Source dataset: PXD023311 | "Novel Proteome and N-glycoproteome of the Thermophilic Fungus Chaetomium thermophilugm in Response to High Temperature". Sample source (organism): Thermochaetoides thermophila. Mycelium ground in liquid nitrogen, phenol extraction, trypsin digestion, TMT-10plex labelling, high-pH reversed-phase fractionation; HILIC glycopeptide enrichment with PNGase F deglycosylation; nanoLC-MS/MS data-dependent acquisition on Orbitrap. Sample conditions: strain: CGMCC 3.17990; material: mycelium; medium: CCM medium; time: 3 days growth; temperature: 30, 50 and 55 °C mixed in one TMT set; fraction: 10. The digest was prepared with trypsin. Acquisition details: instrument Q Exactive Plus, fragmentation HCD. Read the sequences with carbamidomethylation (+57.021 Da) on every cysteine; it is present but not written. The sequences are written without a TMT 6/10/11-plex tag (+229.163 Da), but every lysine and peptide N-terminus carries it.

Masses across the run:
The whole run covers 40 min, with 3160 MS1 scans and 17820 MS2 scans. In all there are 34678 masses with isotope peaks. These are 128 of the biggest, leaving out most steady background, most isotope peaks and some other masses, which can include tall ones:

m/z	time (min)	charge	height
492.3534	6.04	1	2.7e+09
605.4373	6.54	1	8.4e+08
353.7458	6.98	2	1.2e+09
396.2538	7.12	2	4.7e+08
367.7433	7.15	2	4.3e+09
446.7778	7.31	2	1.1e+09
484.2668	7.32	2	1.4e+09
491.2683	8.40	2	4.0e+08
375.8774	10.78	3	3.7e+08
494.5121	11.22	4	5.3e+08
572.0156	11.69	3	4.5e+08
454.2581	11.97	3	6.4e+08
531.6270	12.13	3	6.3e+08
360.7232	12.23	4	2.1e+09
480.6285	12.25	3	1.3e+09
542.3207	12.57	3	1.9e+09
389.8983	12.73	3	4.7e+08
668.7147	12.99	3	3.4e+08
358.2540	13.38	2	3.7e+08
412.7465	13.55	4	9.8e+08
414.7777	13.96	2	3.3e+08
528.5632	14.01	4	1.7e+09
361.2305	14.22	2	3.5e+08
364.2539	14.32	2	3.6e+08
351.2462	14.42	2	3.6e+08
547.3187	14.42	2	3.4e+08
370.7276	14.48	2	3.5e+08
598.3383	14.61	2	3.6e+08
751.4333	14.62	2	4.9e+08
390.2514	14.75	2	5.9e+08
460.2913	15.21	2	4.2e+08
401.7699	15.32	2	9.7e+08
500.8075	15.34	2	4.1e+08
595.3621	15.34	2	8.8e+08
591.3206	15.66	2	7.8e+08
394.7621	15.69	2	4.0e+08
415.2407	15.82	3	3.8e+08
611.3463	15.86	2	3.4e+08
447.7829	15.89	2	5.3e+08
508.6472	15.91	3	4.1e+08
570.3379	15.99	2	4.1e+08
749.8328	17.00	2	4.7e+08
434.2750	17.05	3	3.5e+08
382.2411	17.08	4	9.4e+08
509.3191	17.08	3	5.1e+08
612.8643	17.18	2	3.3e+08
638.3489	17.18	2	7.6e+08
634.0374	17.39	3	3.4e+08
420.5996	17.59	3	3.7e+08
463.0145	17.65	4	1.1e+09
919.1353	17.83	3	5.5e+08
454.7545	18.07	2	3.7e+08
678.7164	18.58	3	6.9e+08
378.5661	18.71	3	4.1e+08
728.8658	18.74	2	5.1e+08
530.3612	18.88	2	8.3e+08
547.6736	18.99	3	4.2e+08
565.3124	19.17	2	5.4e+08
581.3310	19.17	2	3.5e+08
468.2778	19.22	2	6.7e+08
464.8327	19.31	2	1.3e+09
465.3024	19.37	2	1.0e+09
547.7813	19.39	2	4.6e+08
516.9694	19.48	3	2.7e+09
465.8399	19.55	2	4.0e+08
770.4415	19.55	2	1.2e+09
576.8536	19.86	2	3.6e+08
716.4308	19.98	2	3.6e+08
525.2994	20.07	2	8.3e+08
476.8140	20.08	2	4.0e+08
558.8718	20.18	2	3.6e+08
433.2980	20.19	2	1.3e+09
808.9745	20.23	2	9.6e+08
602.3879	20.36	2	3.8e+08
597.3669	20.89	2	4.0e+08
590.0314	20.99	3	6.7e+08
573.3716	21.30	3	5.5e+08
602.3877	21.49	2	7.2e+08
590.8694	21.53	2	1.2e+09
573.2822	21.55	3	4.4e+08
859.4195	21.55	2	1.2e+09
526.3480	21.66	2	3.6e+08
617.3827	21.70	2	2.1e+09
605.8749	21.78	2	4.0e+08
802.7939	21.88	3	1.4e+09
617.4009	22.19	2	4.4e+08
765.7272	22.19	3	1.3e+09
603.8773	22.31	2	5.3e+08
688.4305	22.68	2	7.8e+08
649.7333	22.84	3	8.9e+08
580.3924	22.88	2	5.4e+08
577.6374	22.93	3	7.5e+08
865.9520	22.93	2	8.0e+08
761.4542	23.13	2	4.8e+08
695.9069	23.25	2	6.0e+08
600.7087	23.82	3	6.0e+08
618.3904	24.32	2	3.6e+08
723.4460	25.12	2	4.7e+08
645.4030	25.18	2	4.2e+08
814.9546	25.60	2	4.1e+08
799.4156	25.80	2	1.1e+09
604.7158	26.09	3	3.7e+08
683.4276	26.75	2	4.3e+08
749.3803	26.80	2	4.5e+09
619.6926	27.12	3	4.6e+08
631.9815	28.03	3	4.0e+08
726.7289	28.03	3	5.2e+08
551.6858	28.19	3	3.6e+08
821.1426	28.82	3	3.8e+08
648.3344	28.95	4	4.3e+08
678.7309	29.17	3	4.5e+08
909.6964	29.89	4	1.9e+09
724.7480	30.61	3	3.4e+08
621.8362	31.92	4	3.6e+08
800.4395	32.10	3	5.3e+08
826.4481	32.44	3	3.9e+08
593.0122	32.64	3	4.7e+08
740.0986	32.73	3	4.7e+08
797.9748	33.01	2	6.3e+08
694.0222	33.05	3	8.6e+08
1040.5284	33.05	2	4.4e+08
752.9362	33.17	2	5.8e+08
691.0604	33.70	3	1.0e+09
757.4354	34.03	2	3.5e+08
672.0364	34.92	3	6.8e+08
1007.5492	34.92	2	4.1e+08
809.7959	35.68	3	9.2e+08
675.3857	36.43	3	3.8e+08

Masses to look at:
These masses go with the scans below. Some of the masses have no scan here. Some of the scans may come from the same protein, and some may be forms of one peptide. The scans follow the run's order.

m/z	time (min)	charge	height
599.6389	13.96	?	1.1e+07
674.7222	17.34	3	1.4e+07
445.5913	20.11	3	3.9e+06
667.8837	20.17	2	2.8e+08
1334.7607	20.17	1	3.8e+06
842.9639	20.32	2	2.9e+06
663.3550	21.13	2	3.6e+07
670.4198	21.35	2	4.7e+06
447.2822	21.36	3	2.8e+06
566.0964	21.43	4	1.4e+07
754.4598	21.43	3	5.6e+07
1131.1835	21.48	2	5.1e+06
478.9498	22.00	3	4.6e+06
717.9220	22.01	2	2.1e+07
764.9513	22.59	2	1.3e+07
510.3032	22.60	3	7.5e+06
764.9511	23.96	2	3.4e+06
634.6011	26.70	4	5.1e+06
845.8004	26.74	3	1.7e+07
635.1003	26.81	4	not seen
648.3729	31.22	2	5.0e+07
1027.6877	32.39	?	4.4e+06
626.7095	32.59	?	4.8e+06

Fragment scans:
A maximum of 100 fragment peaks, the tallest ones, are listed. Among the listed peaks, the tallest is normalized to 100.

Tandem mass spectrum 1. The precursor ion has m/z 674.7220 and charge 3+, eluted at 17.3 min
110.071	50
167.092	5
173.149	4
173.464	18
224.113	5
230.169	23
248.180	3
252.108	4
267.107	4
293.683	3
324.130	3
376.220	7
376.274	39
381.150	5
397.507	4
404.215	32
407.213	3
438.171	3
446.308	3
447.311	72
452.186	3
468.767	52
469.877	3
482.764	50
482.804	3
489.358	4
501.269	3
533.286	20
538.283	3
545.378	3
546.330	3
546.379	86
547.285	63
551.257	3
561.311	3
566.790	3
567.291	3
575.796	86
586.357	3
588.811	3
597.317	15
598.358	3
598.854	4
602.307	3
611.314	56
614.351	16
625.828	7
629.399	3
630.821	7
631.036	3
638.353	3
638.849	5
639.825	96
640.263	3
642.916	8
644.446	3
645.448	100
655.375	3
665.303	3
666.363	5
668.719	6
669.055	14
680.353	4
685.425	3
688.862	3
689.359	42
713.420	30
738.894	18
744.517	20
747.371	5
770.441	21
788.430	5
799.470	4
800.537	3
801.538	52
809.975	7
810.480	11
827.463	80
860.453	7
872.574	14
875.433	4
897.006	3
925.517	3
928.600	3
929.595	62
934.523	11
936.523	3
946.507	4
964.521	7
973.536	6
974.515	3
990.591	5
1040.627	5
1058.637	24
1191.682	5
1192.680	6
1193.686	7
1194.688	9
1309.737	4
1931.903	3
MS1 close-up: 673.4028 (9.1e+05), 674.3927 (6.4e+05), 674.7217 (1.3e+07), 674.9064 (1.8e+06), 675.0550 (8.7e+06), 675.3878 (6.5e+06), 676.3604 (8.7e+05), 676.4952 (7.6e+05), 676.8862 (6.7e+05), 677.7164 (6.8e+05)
Matched peaks: 376.274 -> y1 | 447.311 -> y2 | 546.379 -> y3 | 929.595 -> y6 | 1058.637 -> y7 | 964.521 -> b6 | 738.894 -> b10^2+ | 788.430 -> b11^2+ | 1040.627 -> y7-H2O | 946.507 -> b6-H2O | 668.719 -> parent-H2O^3+ | 669.055 -> parent-NH3^3+ | 230.169 -> whole tag
Best match: LSIFCNEVQRVAK
Confidence: 45%
Protein: histidine kinase (CTHT_0053860, G0SBK1, Chaetomium thermophilum), if the peptide is right

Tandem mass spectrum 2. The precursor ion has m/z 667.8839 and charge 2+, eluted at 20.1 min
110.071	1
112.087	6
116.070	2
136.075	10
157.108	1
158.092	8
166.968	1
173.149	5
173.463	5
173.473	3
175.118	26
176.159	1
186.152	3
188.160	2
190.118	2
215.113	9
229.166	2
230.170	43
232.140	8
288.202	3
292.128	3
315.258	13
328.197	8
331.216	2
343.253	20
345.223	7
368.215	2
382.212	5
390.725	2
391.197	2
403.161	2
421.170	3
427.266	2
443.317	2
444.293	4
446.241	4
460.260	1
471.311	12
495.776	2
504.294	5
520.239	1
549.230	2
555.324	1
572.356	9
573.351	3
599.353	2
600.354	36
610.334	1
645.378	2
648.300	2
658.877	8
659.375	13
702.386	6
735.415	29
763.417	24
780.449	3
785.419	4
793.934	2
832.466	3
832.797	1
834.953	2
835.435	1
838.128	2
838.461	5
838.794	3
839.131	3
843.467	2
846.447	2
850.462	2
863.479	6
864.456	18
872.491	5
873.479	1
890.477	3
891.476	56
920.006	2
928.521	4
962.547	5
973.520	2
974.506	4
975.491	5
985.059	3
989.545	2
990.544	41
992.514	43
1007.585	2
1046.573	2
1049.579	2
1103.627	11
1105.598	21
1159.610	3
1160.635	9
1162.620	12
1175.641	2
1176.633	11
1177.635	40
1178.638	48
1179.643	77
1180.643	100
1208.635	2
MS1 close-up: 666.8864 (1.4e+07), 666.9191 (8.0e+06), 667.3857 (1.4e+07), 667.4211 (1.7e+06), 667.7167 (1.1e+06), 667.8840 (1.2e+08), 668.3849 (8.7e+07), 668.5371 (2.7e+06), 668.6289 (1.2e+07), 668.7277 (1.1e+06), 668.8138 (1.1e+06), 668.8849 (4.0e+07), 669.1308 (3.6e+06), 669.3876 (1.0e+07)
Matched peaks: 175.118 -> y1 | 232.140 -> y2 | 345.223 -> y3 | 444.293 -> y4 | 572.356 -> y5 | 735.415 -> y6 | 368.215 -> y6^2+ | 864.456 -> y7 | 992.514 -> y8 | 343.253 -> b1 | 471.311 -> b2 | 600.354 -> b3 | 763.417 -> b4 | 891.476 -> b5 | 990.544 -> b6 | 1103.627 -> b7 | 157.108 -> y1-H2O | 158.092 -> y1-NH3 | 215.113 -> y2-NH3 | 328.197 -> y3-NH3 | 427.266 -> y4-NH3 | 555.324 -> y5-NH3 | 846.447 -> y7-H2O | 974.506 -> y8-H2O | 975.491 -> y8-NH3 | 973.520 -> b6-NH3 | 315.258 -> a1 | 443.317 -> a2 | 863.479 -> a5 | 962.547 -> a6 | 658.877 -> parent-H2O^2+ | 659.375 -> parent-NH3^2+ | 292.128 -> int(YQ) | 391.197 -> int(YQV) | 403.161 -> int(QEY-H2O) | 421.170 -> int(QEY) | 520.239 -> int(EYQV) | 549.230 -> int(QEYQ) | 112.087 -> R-NH3 immonium | 136.075 -> Y immonium | 230.170 -> whole tag
Best match: LQEYQVIGR
Confidence: 99%
Protein: 60S ribosomal protein L20 (CTHT_0056900, G0SCE2, Chaetomium thermophilum)

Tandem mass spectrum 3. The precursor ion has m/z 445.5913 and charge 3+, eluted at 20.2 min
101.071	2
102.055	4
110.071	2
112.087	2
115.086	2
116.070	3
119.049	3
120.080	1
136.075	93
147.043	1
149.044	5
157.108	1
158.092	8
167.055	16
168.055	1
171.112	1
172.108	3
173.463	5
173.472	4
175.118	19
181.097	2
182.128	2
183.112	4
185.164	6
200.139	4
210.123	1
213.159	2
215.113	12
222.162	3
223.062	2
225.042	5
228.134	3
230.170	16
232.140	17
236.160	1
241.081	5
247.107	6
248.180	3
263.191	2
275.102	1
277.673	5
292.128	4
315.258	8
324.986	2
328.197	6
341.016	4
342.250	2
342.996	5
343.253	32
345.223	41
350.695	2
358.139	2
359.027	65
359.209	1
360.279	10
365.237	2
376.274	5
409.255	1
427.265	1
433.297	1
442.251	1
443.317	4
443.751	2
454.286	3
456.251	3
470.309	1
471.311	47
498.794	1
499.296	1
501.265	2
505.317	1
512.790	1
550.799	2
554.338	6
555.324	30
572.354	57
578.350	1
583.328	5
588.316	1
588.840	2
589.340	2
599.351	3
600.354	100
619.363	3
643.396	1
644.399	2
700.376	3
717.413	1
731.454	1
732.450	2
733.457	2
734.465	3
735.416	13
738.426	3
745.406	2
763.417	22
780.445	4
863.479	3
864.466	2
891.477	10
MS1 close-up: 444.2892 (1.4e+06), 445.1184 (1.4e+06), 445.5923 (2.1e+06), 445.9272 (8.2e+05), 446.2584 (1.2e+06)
The same neutral mass as scan 2, in a different charge state and at about the same time. The peaks in common include scan 2's b3, b4, b5, y1, y2, y3, y5 and y6.
Matched peaks: 175.118 -> y1 | 232.140 -> y2 | 345.223 -> y3 | 572.354 -> y5 | 735.416 -> y6 | 343.253 -> b1 | 471.311 -> b2 | 600.354 -> b3 | 763.417 -> b4 | 891.477 -> b5 | 157.108 -> y1-H2O | 158.092 -> y1-NH3 | 215.113 -> y2-NH3 | 328.197 -> y3-NH3 | 427.265 -> y4-NH3 | 555.324 -> y5-NH3 | 454.286 -> b2-NH3 | 583.328 -> b3-NH3 | 745.406 -> b4-H2O | 315.258 -> a1 | 443.317 -> a2 | 863.479 -> a5 | 171.112 -> int(IG) | 185.164 -> int(VI-CO) | 200.139 -> int(QV-CO) | 213.159 -> int(VI) | 228.134 -> int(QV) | 292.128 -> int(YQ) | 101.071 -> Q immonium | 102.055 -> E immonium | 112.087 -> R-NH3 immonium | 136.075 -> Y immonium | 230.170 -> whole tag
Best match: LQEYQVIGR
Confidence: 99%
Protein: 60S ribosomal protein L20 (CTHT_0056900, G0SCE2, Chaetomium thermophilum)

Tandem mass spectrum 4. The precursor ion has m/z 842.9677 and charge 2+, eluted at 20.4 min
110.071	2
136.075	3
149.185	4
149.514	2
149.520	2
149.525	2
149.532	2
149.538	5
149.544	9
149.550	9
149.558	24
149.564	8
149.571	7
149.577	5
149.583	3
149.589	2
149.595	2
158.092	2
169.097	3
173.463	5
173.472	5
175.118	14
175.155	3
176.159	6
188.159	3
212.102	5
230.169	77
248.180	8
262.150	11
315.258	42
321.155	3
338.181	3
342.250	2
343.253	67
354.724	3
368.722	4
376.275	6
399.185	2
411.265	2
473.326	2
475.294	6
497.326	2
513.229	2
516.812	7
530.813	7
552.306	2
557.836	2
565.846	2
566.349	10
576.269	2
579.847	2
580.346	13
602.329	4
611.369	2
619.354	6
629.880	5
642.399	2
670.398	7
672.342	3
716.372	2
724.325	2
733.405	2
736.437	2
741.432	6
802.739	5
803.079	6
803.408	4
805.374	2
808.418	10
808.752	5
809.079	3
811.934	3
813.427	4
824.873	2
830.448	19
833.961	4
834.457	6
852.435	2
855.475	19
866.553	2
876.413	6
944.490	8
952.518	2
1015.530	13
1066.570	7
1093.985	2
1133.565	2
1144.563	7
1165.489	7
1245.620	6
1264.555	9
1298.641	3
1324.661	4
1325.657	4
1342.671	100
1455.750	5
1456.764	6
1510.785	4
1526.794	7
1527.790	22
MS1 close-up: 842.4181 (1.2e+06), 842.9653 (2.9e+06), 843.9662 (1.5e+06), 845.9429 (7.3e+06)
Matched peaks: 175.118 -> y1 | 338.181 -> y2 | 619.354 -> y5 | 830.448 -> y7 | 944.490 -> y8 | 1015.530 -> y9 | 1144.563 -> y10 | 1245.620 -> y11 | 1342.671 -> y12 | 343.253 -> b1 | 670.398 -> b4 | 741.432 -> b5 | 855.475 -> b6 | 952.518 -> b7 | 1066.570 -> b8 | 158.092 -> y1-NH3 | 321.155 -> y2-NH3 | 602.329 -> y5-NH3 | 716.372 -> y6-NH3 | 813.427 -> y7-NH3 | 1324.661 -> y12-H2O | 315.258 -> a1 | 642.399 -> a4 | 833.961 -> parent-H2O^2+ | 169.097 -> int(PA) | 212.102 -> int(NP) | 399.185 -> int(PTEA) | 513.229 -> int(PTEAN) | 136.075 -> Y immonium | 230.169 -> whole tag | 834.457 -> parent-H2O^2+ 13C | 1325.657 -> y12-H2O 13C
Best match: LPTEANPNPALYR
Confidence: 90%
Protein: 60S ribosomal protein L20 (CTHT_0056900, G0SCE2, Chaetomium thermophilum)

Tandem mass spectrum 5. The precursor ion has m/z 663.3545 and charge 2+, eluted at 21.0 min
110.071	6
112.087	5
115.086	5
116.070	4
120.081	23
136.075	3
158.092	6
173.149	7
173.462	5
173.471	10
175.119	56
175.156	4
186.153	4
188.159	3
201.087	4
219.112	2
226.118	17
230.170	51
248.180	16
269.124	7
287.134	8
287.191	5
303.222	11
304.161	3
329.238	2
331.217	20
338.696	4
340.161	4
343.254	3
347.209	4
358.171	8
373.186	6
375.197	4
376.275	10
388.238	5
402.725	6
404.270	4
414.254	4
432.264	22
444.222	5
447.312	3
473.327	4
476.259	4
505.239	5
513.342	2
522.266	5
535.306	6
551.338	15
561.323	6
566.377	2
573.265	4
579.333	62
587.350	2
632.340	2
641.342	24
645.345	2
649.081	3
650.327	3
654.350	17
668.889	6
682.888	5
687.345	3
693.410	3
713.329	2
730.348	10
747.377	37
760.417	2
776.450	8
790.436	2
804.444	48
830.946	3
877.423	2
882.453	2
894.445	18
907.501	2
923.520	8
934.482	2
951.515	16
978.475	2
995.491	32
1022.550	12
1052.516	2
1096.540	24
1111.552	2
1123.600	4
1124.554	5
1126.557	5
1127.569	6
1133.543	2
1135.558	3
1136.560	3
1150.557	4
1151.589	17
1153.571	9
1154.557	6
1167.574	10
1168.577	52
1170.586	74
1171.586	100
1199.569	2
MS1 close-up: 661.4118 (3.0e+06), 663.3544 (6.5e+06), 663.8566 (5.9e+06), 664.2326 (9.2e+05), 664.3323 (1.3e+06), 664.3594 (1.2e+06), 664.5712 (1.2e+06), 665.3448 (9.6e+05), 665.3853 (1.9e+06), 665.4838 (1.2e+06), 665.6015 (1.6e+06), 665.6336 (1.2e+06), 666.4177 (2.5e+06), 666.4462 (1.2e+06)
Matched peaks: 175.119 -> y1 | 304.161 -> y2 | 375.197 -> y3 | 522.266 -> y4 | 650.327 -> y5 | 747.377 -> y6 | 894.445 -> y7 | 995.491 -> y8 | 331.217 -> b1 | 432.264 -> b2 | 579.333 -> b3 | 804.444 -> b5 | 951.515 -> b6 | 1022.550 -> b7 | 1151.589 -> b8 | 158.092 -> y1-NH3 | 287.134 -> y2-NH3 | 358.171 -> y3-NH3 | 505.239 -> y4-NH3 | 730.348 -> y6-NH3 | 877.423 -> y7-NH3 | 414.254 -> b2-H2O | 561.323 -> b3-H2O | 934.482 -> b6-NH3 | 303.222 -> a1 | 404.270 -> a2 | 551.338 -> a3 | 776.450 -> a5 | 923.520 -> a6 | 1123.600 -> a8 | 654.350 -> parent-H2O^2+ | 201.087 -> int(AE) | 219.112 -> int(FA) | 226.118 -> int(PQ) | 373.186 -> int(FPQ) | 444.222 -> int(PQFA) | 573.265 -> int(PQFAE) | 112.087 -> R-NH3 immonium | 120.081 -> F immonium | 230.170 -> whole tag
Best match: TTFPQFAER
Confidence: 99%
Protein: Ubiquitin carboxyl-terminal hydrolase (CTHT_0011600, G0S0X7, Chaetomium thermophilum)

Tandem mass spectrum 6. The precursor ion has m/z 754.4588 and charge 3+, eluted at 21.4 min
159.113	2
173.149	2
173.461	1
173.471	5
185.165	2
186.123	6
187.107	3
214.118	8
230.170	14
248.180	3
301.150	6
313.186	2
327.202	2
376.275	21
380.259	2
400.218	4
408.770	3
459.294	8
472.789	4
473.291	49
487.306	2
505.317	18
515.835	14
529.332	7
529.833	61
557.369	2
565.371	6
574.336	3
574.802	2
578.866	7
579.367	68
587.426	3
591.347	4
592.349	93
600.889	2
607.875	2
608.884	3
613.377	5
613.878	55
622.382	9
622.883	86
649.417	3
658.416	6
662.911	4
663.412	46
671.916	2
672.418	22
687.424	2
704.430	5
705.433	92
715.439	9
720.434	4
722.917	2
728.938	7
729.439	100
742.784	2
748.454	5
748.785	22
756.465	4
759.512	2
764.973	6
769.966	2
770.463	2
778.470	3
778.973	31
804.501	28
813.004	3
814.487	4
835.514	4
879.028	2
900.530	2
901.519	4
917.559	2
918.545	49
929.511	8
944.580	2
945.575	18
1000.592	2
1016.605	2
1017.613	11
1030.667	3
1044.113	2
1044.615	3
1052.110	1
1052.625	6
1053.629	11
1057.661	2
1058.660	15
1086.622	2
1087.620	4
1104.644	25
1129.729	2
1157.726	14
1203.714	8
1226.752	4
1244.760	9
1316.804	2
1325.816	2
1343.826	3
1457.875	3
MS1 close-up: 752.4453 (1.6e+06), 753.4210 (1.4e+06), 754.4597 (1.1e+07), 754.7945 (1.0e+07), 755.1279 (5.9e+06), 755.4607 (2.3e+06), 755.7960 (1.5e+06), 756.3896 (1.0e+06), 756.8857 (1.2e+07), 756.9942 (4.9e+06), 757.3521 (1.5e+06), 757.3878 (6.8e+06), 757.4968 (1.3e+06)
Matched peaks: 376.275 -> y1 | 505.317 -> y2 | 592.349 -> y3 | 705.433 -> y4 | 804.501 -> y5 | 918.545 -> y6 | 1017.613 -> y7 | 1104.644 -> y8 | 1203.714 -> y9 | 1316.804 -> y10 | 587.426 -> b1 | 759.512 -> b3 | 380.259 -> b3^2+ | 408.770 -> b4^2+ | 945.575 -> b5 | 473.291 -> b5^2+ | 1058.660 -> b6 | 529.833 -> b6^2+ | 1157.726 -> b7 | 579.367 -> b7^2+ | 1244.760 -> b8 | 622.883 -> b8^2+ | 1343.826 -> b9 | 672.418 -> b9^2+ | 1457.875 -> b10 | 729.439 -> b10^2+ | 778.973 -> b11^2+ | 835.514 -> b12^2+ | 879.028 -> b13^2+ | 487.306 -> y2-H2O | 574.336 -> y3-H2O | 687.424 -> y4-H2O | 900.530 -> y6-H2O | 901.519 -> y6-NH3 | 1000.592 -> y7-NH3 | 1087.620 -> y8-NH3 | 1226.752 -> b8-H2O | 613.878 -> b8-H2O^2+ | 1325.816 -> b9-H2O | 663.412 -> b9-H2O^2+ | 720.434 -> b10-H2O^2+ | 769.966 -> b11-H2O^2+ | 770.463 -> b11-NH3^2+ | 1030.667 -> a6 | 1129.729 -> a7 | 748.454 -> parent-H2O^3+ | 748.785 -> parent-NH3^3+ | 159.113 -> int(VS-CO) | 186.123 -> int(VN-CO) | 187.107 -> int(VS) | 214.118 -> int(VN) | 301.150 -> int(SVN) | 313.186 -> int(VNV) | 327.202 -> int(NVI) | 400.218 -> int(VSVN) | 230.170 -> whole tag
Best match: KATGEIVSVNVISEK
Confidence: 99%
Protein: 60S ribosomal protein L20 (CTHT_0056900, G0SCE2, Chaetomium thermophilum)

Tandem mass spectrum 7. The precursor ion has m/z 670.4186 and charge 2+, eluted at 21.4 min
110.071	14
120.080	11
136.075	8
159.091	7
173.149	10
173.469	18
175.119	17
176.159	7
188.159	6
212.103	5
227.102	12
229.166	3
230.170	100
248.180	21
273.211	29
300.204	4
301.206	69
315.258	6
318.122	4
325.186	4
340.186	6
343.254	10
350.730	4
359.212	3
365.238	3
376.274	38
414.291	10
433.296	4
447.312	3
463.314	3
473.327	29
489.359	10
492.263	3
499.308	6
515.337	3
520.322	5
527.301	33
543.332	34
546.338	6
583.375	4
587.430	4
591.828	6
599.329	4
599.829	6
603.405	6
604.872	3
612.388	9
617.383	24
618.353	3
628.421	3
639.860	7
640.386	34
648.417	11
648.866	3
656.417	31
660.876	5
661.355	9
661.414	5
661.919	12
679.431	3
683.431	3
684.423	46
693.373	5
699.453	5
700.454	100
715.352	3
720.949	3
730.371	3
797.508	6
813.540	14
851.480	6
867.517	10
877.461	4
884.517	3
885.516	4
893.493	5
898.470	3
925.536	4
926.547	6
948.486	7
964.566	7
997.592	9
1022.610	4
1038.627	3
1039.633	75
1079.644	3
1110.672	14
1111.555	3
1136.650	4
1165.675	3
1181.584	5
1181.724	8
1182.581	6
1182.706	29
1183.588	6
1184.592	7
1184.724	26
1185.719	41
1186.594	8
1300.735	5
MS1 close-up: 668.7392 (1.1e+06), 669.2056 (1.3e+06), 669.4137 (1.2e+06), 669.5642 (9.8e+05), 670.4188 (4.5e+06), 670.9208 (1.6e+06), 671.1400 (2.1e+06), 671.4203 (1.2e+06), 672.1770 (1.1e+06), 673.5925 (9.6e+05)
Matched peaks: 376.274 -> y1 | 473.327 -> y2 | 684.423 -> y4 | 797.508 -> y5 | 926.547 -> y6 | 1039.633 -> y7 | 520.322 -> y7^2+ | 301.206 -> b1 | 414.291 -> b2 | 543.332 -> b3 | 656.417 -> b4 | 867.517 -> b6 | 964.566 -> b7 | 1022.610 -> y7-NH3 | 273.211 -> a1 | 515.337 -> a3 | 628.421 -> a4 | 661.414 -> parent-H2O^2+ | 325.186 -> int(IPN) | 340.186 -> int(EIP) | 230.170 -> whole tag
Best match: AIEIPNPK
Confidence: 99%
Protein: WD40 domain-containing protein (CTHT_0026240, G0S6C2, Chaetomium thermophilum)

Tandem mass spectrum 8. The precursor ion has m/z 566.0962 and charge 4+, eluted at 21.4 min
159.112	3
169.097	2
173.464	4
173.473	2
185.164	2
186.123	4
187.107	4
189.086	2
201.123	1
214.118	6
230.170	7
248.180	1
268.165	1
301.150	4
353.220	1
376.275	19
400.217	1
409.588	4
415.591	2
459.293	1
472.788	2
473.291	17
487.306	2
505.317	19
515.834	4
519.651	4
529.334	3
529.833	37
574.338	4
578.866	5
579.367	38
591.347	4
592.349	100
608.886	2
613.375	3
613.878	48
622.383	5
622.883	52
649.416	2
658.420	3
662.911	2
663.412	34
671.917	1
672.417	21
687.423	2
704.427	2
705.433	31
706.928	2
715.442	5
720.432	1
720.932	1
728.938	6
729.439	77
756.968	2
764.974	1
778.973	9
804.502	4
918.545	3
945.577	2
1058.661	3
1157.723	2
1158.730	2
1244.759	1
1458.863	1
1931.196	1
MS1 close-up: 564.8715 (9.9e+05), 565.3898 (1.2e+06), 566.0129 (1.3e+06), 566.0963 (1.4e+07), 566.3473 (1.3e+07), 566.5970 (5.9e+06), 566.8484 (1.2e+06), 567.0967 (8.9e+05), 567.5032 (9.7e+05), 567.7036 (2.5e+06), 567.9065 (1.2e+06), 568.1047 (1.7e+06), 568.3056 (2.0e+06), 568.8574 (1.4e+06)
The same neutral mass as scan 6, in a different charge state and at about the same time. Shared peaks include scan 6's b10^2+, b11^2+, y1, y2, y3, y4, y5 and y6.
Matched peaks: 376.275 -> y1 | 505.317 -> y2 | 592.349 -> y3 | 705.433 -> y4 | 353.220 -> y4^2+ | 804.502 -> y5 | 918.545 -> y6 | 945.577 -> b5 | 473.291 -> b5^2+ | 1058.661 -> b6 | 529.833 -> b6^2+ | 1157.723 -> b7 | 579.367 -> b7^2+ | 1244.759 -> b8 | 622.883 -> b8^2+ | 672.417 -> b9^2+ | 729.439 -> b10^2+ | 778.973 -> b11^2+ | 487.306 -> y2-H2O | 574.338 -> y3-H2O | 687.423 -> y4-H2O | 613.878 -> b8-H2O^2+ | 663.412 -> b9-H2O^2+ | 720.432 -> b10-H2O^2+ | 720.932 -> b10-NH3^2+ | 159.112 -> int(VS-CO) | 169.097 -> int(VS-H2O) | 186.123 -> int(VN-CO) | 187.107 -> int(VS) | 201.123 -> int(IS) | 214.118 -> int(VN) | 301.150 -> int(SVN) | 400.217 -> int(VSVN) | 230.170 -> whole tag | 1158.730 -> b7 13C
Best match: KATGEIVSVNVISEK
Confidence: 99%
Protein: 60S ribosomal protein L20 (CTHT_0056900, G0SCE2, Chaetomium thermophilum)

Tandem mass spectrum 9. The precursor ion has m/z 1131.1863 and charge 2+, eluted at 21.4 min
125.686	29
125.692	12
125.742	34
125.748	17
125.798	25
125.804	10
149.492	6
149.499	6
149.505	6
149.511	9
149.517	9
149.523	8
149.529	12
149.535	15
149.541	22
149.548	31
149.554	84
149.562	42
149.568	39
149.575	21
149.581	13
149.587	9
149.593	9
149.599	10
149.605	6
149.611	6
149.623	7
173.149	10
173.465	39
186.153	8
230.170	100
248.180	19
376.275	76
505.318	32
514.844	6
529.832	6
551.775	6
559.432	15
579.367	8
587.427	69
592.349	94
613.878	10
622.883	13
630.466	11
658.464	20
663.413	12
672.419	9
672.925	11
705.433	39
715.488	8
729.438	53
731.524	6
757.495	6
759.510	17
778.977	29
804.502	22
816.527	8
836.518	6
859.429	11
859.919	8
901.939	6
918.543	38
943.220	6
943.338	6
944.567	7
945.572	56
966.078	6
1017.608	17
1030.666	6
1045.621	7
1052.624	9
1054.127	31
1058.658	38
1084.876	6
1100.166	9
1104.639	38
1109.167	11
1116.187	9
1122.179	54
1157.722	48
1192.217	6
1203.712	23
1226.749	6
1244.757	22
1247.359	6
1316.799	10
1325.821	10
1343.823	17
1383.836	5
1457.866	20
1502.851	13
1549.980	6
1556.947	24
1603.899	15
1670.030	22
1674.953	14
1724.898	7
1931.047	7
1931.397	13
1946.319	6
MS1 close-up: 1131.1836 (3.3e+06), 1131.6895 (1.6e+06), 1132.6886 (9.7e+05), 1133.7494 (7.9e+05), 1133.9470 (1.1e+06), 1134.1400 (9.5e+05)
Same neutral mass as scan 8, in a different charge state and at about the same time. Recurring here: that scan's b10^2+, b11^2+, y1, y2, y3, y4, y5 and y6.
Matched peaks: 376.275 -> y1 | 505.318 -> y2 | 592.349 -> y3 | 705.433 -> y4 | 804.502 -> y5 | 918.543 -> y6 | 1017.608 -> y7 | 1104.639 -> y8 | 1203.712 -> y9 | 1316.799 -> y10 | 1502.851 -> y12 | 1603.899 -> y13 | 1674.953 -> y14 | 587.427 -> b1 | 658.464 -> b2 | 759.510 -> b3 | 816.527 -> b4 | 945.572 -> b5 | 1058.658 -> b6 | 1157.722 -> b7 | 579.367 -> b7^2+ | 1244.757 -> b8 | 622.883 -> b8^2+ | 1343.823 -> b9 | 672.419 -> b9^2+ | 1457.866 -> b10 | 729.438 -> b10^2+ | 1556.947 -> b11 | 778.977 -> b11^2+ | 1670.030 -> b12 | 1226.749 -> b8-H2O | 613.878 -> b8-H2O^2+ | 1325.821 -> b9-H2O | 663.413 -> b9-H2O^2+ | 559.432 -> a1 | 630.466 -> a2 | 731.524 -> a3 | 1030.666 -> a6 | 1122.179 -> parent-H2O^2+ | 230.170 -> whole tag | 672.925 -> b9^2+ 13C
Best match: KATGEIVSVNVISEK
Confidence: 99%
Protein: 60S ribosomal protein L20 (CTHT_0056900, G0SCE2, Chaetomium thermophilum)

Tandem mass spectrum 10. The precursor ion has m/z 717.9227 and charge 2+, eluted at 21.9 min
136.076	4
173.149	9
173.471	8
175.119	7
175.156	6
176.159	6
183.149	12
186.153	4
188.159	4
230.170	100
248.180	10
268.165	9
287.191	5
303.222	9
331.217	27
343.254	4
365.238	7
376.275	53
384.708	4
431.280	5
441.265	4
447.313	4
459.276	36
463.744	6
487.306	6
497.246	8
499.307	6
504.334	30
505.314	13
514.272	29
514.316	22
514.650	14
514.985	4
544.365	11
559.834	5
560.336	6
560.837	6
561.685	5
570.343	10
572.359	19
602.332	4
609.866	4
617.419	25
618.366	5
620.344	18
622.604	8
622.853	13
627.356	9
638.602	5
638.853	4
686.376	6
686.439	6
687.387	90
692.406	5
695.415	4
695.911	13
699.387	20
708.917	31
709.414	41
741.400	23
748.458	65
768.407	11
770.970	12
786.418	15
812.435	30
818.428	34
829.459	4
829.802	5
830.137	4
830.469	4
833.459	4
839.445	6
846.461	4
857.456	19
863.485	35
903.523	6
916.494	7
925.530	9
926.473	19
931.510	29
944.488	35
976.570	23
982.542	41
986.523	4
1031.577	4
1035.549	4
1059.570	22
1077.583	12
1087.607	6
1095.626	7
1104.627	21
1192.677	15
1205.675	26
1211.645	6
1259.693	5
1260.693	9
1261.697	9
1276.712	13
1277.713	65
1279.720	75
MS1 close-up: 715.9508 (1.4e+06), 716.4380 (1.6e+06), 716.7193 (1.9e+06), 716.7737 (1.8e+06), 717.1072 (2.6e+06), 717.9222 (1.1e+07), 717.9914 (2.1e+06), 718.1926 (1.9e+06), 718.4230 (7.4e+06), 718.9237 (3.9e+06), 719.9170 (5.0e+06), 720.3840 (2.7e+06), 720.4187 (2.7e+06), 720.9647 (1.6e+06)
Matched peaks: 376.275 -> y1 | 504.334 -> y2 | 617.419 -> y3 | 748.458 -> y4 | 863.485 -> y5 | 976.570 -> y6 | 1104.627 -> y7 | 331.217 -> b1 | 459.276 -> b2 | 572.359 -> b3 | 687.387 -> b4 | 818.428 -> b5 | 931.510 -> b6 | 1059.570 -> b7 | 487.306 -> y2-NH3 | 846.461 -> y5-NH3 | 1087.607 -> y7-NH3 | 441.265 -> b2-H2O | 303.222 -> a1 | 431.280 -> a2 | 544.365 -> a3 | 1031.577 -> a7 | 708.917 -> parent-H2O^2+ | 709.414 -> parent-NH3^2+ | 230.170 -> whole tag
Best match: TQLDMLQK
Confidence: 99%
Protein: Vacuolar-sorting protein SNF7 (CTHT_0052810, G0SDS4, Chaetomium thermophilum)

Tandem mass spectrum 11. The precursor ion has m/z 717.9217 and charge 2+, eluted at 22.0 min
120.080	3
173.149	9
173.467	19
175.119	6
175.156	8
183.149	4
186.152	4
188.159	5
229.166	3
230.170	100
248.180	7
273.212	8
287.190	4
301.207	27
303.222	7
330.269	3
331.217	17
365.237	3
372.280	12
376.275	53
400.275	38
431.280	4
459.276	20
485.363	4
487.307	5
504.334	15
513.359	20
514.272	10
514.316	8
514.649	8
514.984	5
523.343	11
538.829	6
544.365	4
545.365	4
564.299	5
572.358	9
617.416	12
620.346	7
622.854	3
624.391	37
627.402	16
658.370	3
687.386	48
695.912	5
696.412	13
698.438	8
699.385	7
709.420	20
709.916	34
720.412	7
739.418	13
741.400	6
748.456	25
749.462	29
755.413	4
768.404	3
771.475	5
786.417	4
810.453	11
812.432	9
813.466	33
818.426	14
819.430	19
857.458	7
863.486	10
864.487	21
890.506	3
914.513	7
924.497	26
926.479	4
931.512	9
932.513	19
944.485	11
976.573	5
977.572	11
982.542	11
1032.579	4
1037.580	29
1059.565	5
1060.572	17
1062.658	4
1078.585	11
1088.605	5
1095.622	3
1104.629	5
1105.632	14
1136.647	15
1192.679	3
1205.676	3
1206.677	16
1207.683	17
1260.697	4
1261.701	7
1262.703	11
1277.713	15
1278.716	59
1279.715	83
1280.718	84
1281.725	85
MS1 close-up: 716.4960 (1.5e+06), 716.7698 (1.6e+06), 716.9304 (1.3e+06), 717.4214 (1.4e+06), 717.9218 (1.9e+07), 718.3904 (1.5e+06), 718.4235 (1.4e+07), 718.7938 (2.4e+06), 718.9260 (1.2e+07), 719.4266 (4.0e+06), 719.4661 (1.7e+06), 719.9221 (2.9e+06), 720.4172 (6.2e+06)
Same precursor as scan 10 and at about the same time. The peaks in common include scan 10's b7, y1, y2, y3, y4, y5, y6 and y7.
Matched peaks: 376.275 -> y1 | 504.334 -> y2 | 617.416 -> y3 | 748.456 -> y4 | 863.486 -> y5 | 976.573 -> y6 | 1104.629 -> y7 | 331.217 -> b1 | 459.276 -> b2 | 572.358 -> b3 | 687.386 -> b4 | 818.426 -> b5 | 931.512 -> b6 | 1059.565 -> b7 | 487.307 -> y2-NH3 | 303.222 -> a1 | 431.280 -> a2 | 544.365 -> a3 | 230.170 -> whole tag
Best match: TQLDMLQK
Confidence: 99%
Protein: Vacuolar-sorting protein SNF7 (CTHT_0052810, G0SDS4, Chaetomium thermophilum)

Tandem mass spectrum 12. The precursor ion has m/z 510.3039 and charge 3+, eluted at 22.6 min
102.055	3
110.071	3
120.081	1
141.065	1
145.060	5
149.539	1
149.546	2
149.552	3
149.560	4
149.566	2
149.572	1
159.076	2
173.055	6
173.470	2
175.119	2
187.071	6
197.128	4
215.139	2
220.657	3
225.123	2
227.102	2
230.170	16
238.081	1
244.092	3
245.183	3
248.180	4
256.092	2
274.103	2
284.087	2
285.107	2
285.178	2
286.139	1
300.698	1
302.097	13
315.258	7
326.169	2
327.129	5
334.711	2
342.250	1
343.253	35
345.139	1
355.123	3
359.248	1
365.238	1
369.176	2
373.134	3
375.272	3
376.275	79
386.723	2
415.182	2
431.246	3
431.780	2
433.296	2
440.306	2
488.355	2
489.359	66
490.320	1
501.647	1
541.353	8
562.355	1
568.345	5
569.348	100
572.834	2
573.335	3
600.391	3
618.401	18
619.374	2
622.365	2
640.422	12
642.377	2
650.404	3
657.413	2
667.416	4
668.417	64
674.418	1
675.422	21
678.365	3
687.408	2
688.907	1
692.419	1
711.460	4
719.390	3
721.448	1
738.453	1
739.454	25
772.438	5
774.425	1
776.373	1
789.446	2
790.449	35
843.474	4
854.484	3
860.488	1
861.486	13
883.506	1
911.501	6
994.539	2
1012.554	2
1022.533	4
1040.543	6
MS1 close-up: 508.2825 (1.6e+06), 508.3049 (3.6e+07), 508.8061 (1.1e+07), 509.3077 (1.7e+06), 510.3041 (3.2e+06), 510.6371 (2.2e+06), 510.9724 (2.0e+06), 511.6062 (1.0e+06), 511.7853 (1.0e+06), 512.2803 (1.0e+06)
Matched peaks: 376.275 -> y1 | 489.359 -> y2 | 245.183 -> y2^2+ | 618.401 -> y3 | 675.422 -> y4 | 790.449 -> y5 | 861.486 -> y6 | 431.246 -> y6^2+ | 343.253 -> b1 | 440.306 -> b2 | 569.348 -> b3 | 668.417 -> b4 | 739.454 -> b5 | 854.484 -> b6 | 911.501 -> b7 | 1040.543 -> b8 | 359.248 -> y1-NH3 | 600.391 -> y3-H2O | 300.698 -> y3-H2O^2+ | 657.413 -> y4-H2O | 772.438 -> y5-H2O | 386.723 -> y5-H2O^2+ | 843.474 -> y6-H2O | 650.404 -> b4-H2O | 721.448 -> b5-H2O | 1022.533 -> b8-H2O | 315.258 -> a1 | 541.353 -> a3 | 640.422 -> a4 | 711.460 -> a5 | 883.506 -> a7 | 1012.554 -> a8 | 145.060 -> int(N(deam)G-CO) | 159.076 -> int(AN(deam)-CO) | 173.055 -> int(N(deam)G) | 187.071 -> int(AN(deam)) | 227.102 -> int(PE) | 244.092 -> int(AN(deam)G) | 284.087 -> int(N(deam)GE-H2O) | 286.139 -> int(VAN(deam)) | 302.097 -> int(N(deam)GE) | 326.169 -> int(PEV) | 373.134 -> int(AN(deam)GE) | 415.182 -> int(EVAN(deam)) | 102.055 -> E immonium | 230.170 -> whole tag
Best match: LPEVAN(deam)GELK
Confidence: 99%
Protein: Vacuolar-sorting protein SNF7 (CTHT_0052810, G0SDS4, Chaetomium thermophilum)

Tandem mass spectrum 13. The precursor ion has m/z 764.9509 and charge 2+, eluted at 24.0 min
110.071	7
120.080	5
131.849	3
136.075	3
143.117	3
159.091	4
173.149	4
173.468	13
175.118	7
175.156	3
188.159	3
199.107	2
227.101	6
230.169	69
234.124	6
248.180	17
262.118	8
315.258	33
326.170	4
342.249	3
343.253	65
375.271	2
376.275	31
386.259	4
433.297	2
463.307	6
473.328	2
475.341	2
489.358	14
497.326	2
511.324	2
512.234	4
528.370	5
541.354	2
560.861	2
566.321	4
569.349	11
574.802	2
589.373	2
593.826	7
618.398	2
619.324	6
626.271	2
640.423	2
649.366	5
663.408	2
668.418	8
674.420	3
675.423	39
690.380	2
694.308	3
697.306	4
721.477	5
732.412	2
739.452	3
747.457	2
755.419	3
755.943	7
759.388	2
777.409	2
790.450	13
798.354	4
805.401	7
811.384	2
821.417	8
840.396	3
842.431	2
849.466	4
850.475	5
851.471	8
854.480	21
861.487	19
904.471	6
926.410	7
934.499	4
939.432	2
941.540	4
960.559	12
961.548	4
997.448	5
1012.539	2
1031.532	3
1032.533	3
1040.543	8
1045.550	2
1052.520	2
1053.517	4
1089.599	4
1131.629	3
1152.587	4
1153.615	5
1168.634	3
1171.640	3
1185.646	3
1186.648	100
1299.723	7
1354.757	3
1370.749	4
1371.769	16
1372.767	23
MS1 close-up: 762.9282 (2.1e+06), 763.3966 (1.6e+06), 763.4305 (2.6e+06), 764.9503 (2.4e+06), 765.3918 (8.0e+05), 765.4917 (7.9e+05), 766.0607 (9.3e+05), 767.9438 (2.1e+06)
Same neutral mass as scan 12, in a different charge state. Shared peaks include scan 12's b6, b8, y1, y2, y3, y4, y5 and y6.
Matched peaks: 376.275 -> y1 | 489.358 -> y2 | 618.398 -> y3 | 675.423 -> y4 | 790.450 -> y5 | 861.487 -> y6 | 960.559 -> y7 | 1089.599 -> y8 | 1186.648 -> y9 | 593.826 -> y9^2+ | 343.253 -> b1 | 569.349 -> b3 | 668.418 -> b4 | 739.452 -> b5 | 854.480 -> b6 | 1040.543 -> b8 | 1168.634 -> y9-H2O | 315.258 -> a1 | 541.354 -> a3 | 640.423 -> a4 | 755.943 -> parent-H2O^2+ | 199.107 -> int(PE-CO) | 227.101 -> int(PE) | 326.170 -> int(PEV) | 512.234 -> int(PEVAN(deam)) | 230.169 -> whole tag
Best match: LPEVAN(deam)GELK
Confidence: 99%
Protein: Vacuolar-sorting protein SNF7 (CTHT_0052810, G0SDS4, Chaetomium thermophilum)

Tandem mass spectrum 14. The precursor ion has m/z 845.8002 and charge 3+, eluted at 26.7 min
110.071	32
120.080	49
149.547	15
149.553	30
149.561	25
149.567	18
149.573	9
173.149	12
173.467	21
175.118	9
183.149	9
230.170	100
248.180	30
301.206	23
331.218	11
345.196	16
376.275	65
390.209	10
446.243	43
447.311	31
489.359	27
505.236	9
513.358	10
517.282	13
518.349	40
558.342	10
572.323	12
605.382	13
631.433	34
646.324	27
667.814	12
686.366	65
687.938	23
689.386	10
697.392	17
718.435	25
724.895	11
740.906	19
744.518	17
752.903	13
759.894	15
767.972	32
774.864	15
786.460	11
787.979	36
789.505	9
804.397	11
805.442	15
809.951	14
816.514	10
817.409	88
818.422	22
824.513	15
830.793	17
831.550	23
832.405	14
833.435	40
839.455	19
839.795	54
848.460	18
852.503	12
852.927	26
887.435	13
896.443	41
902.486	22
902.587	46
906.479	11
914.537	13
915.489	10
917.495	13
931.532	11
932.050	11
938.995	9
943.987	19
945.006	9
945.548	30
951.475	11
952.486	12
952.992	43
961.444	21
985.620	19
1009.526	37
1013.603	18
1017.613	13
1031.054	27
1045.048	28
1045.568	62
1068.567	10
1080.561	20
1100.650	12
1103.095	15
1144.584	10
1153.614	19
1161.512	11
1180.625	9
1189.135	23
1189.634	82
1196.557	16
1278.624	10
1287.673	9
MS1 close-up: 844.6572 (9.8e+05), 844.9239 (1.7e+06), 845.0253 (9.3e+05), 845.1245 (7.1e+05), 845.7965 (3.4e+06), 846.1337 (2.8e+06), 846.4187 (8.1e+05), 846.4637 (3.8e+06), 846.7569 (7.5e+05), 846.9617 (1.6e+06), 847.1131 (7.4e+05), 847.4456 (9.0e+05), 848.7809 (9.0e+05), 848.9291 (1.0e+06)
Matched peaks: 376.275 -> y1 | 447.311 -> y2 | 518.349 -> y3 | 631.433 -> y4 | 744.518 -> y5 | 831.550 -> y6 | 902.587 -> y7 | 1017.613 -> y8 | 687.938 -> y9^2+ | 787.979 -> y11^2+ | 852.503 -> y12^2+ | 945.548 -> y13^2+ | 697.392 -> y15^3+ | 1103.095 -> y16^2+ | 331.218 -> b1 | 446.243 -> b2 | 517.282 -> b3 | 646.324 -> b4 | 832.405 -> b5 | 961.444 -> b6 | 759.894 -> b9^2+ | 817.409 -> b10^2+ | 852.927 -> b11^2+ | 896.443 -> b12^2+ | 952.992 -> b13^2+ | 1009.526 -> b14^2+ | 1045.048 -> b15^2+ | 1080.561 -> b16^2+ | 887.435 -> b12-H2O^2+ | 943.987 -> b13-H2O^2+ | 839.795 -> parent-H2O^3+ | 558.342 -> int(AEK) | 230.170 -> whole tag
Best match: TDAEWEAEKDASLLAAK
Confidence: 99%
Protein: Ubiquitin carboxyl-terminal hydrolase (CTHT_0011600, G0S0X7, Chaetomium thermophilum)
Looks chimeric with: LCYGLDMNHVDPVAITQK, 3+, precursor 844.78. Ions: 605.382 -> y3 | 789.505 -> y5 | 951.475 -> b6 | 985.620 -> y7 | 1100.650 -> y8 | 1196.557 -> b8

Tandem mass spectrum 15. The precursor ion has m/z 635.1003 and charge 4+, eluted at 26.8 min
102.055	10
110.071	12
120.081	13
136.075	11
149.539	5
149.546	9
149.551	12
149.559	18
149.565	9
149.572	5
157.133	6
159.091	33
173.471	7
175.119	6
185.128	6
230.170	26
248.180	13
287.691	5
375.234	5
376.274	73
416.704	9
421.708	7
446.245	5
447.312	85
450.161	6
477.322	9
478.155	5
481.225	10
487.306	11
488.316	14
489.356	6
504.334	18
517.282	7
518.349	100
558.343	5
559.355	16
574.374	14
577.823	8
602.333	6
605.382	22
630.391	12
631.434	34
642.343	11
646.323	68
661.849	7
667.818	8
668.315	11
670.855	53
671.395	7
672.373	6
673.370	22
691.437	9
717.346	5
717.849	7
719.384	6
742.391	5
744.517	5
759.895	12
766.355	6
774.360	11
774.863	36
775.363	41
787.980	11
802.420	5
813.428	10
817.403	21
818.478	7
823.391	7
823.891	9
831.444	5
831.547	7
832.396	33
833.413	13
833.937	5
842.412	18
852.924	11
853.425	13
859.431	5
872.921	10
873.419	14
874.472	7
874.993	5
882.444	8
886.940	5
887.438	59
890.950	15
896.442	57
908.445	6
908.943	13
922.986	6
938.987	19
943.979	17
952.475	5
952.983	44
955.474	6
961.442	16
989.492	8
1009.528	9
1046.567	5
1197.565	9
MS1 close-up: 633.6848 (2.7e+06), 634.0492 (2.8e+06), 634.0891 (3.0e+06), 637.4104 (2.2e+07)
Matched peaks: 376.274 -> y1 | 447.312 -> y2 | 518.349 -> y3 | 631.434 -> y4 | 744.517 -> y5 | 831.547 -> y6 | 787.980 -> y11^2+ | 446.245 -> b2 | 517.282 -> b3 | 646.323 -> b4 | 832.396 -> b5 | 961.442 -> b6 | 759.895 -> b9^2+ | 817.403 -> b10^2+ | 852.924 -> b11^2+ | 896.442 -> b12^2+ | 952.983 -> b13^2+ | 1009.528 -> b14^2+ | 887.438 -> b12-H2O^2+ | 943.979 -> b13-H2O^2+ | 157.133 -> int(LA-CO) | 185.128 -> int(LA) | 487.306 -> int(EK) | 558.343 -> int(AEK) | 602.333 -> int(EKD) | 673.370 -> int(AEKD) | 102.055 -> E immonium | 159.091 -> W immonium | 230.170 -> whole tag | 853.425 -> b11^2+ 13C
Best match: TDAEWEAEKDASLLAAK with an M+2 precursor
Confidence: 99%
Protein: Ubiquitin carboxyl-terminal hydrolase (CTHT_0011600, G0S0X7, Chaetomium thermophilum)

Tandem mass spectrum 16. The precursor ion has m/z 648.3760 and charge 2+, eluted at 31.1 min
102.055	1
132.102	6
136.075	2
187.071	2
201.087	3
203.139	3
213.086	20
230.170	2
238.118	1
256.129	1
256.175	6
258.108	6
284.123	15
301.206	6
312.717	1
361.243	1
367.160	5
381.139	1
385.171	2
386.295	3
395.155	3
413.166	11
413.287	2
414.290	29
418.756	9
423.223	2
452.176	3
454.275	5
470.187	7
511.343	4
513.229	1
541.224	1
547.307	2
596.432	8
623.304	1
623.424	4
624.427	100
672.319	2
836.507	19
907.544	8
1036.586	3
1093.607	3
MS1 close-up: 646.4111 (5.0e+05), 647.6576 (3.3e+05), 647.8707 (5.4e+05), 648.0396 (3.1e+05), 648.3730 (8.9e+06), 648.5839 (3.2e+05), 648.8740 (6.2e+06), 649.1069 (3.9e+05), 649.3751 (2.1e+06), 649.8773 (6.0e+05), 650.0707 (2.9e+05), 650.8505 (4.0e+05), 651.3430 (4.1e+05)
Matched peaks: 132.102 -> y1 | 203.139 -> y2 | 672.319 -> y7 | 301.206 -> b1 | 414.290 -> b2 | 511.343 -> b3 | 624.427 -> b4 | 836.507 -> b6 | 907.544 -> b7 | 1036.586 -> b8 | 1093.607 -> b9 | 386.295 -> a2 | 596.432 -> a4 | 187.071 -> int(DA) | 201.087 -> int(AE) | 213.086 -> int(PD) | 258.108 -> int(AEG) | 284.123 -> int(PDA) | 413.166 -> int(PDAE) | 423.223 -> int(PLPD) | 470.187 -> int(PDAEG) | 541.224 -> int(PDAEGA) | 623.304 -> int(PLPDAE) | 102.055 -> E immonium | 230.170 -> whole tag
Best match: AIPLPDAEGAL
Confidence: 90%
Protein: Ubiquitin carboxyl-terminal hydrolase (CTHT_0011600, G0S0X7, Chaetomium thermophilum)

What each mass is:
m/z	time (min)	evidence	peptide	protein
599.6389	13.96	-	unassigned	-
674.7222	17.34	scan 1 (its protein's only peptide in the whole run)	LSIFCNEVQRVAK (only a guess)	histidine kinase (G0SBK1), if the peptide is right (rests on one peptide)
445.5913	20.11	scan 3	LQEYQVIGR	60S ribosomal protein L20 (G0SCE2)
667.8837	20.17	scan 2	LQEYQVIGR	60S ribosomal protein L20 (G0SCE2)
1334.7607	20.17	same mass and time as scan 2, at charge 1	LQEYQVIGR	60S ribosomal protein L20 (G0SCE2)
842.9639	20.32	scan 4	LPTEANPNPALYR	60S ribosomal protein L20 (G0SCE2)
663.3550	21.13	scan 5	TTFPQFAER	Ubiquitin carboxyl-terminal hydrolase (G0S0X7)
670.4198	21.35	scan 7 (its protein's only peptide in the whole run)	AIEIPNPK	WD40 domain-containing protein (G0S6C2) (rests on one peptide)
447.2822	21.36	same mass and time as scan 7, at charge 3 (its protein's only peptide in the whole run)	AIEIPNPK	WD40 domain-containing protein (G0S6C2) (rests on one peptide)
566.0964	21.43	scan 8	KATGEIVSVNVISEK	60S ribosomal protein L20 (G0SCE2)
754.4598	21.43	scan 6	KATGEIVSVNVISEK	60S ribosomal protein L20 (G0SCE2)
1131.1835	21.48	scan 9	KATGEIVSVNVISEK	60S ribosomal protein L20 (G0SCE2)
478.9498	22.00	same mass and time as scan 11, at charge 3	TQLDMLQK	Vacuolar-sorting protein SNF7 (G0SDS4)
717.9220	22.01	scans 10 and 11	TQLDMLQK	Vacuolar-sorting protein SNF7 (G0SDS4)
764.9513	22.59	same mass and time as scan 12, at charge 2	LPEVAN(deam)GELK	Vacuolar-sorting protein SNF7 (G0SDS4)
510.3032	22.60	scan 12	LPEVAN(deam)GELK	Vacuolar-sorting protein SNF7 (G0SDS4)
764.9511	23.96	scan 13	LPEVAN(deam)GELK	Vacuolar-sorting protein SNF7 (G0SDS4)
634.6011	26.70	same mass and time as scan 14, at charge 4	TDAEWEAEKDASLLAAK	Ubiquitin carboxyl-terminal hydrolase (G0S0X7)
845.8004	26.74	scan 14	TDAEWEAEKDASLLAAK	Ubiquitin carboxyl-terminal hydrolase (G0S0X7)
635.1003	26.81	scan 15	TDAEWEAEKDASLLAAK with an M+2 precursor	Ubiquitin carboxyl-terminal hydrolase (G0S0X7)
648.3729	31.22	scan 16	AIPLPDAEGAL	Ubiquitin carboxyl-terminal hydrolase (G0S0X7)
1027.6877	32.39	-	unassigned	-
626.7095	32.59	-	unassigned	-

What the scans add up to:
- Scans 2, 3, 4, 6, 8 and 9: 3 peptides of 60S ribosomal protein L20 (CTHT_0056900, G0SCE2, Chaetomium thermophilum). These scans cover residues 4-12, 14-26 and 53-67 of its 174 residues.
- Scans 5, 14, 15 and 16: 3 peptides of Ubiquitin carboxyl-terminal hydrolase (CTHT_0011600, G0S0X7, Chaetomium thermophilum). These scans cover residues 182-190, 423-439 and 539-549 of its 549 residues.
- Scans 10, 11, 12 and 13: 2 peptides of Vacuolar-sorting protein SNF7 (CTHT_0052810, G0SDS4, Chaetomium thermophilum). These scans cover residues 28-35 and 187-196 of its 220 residues.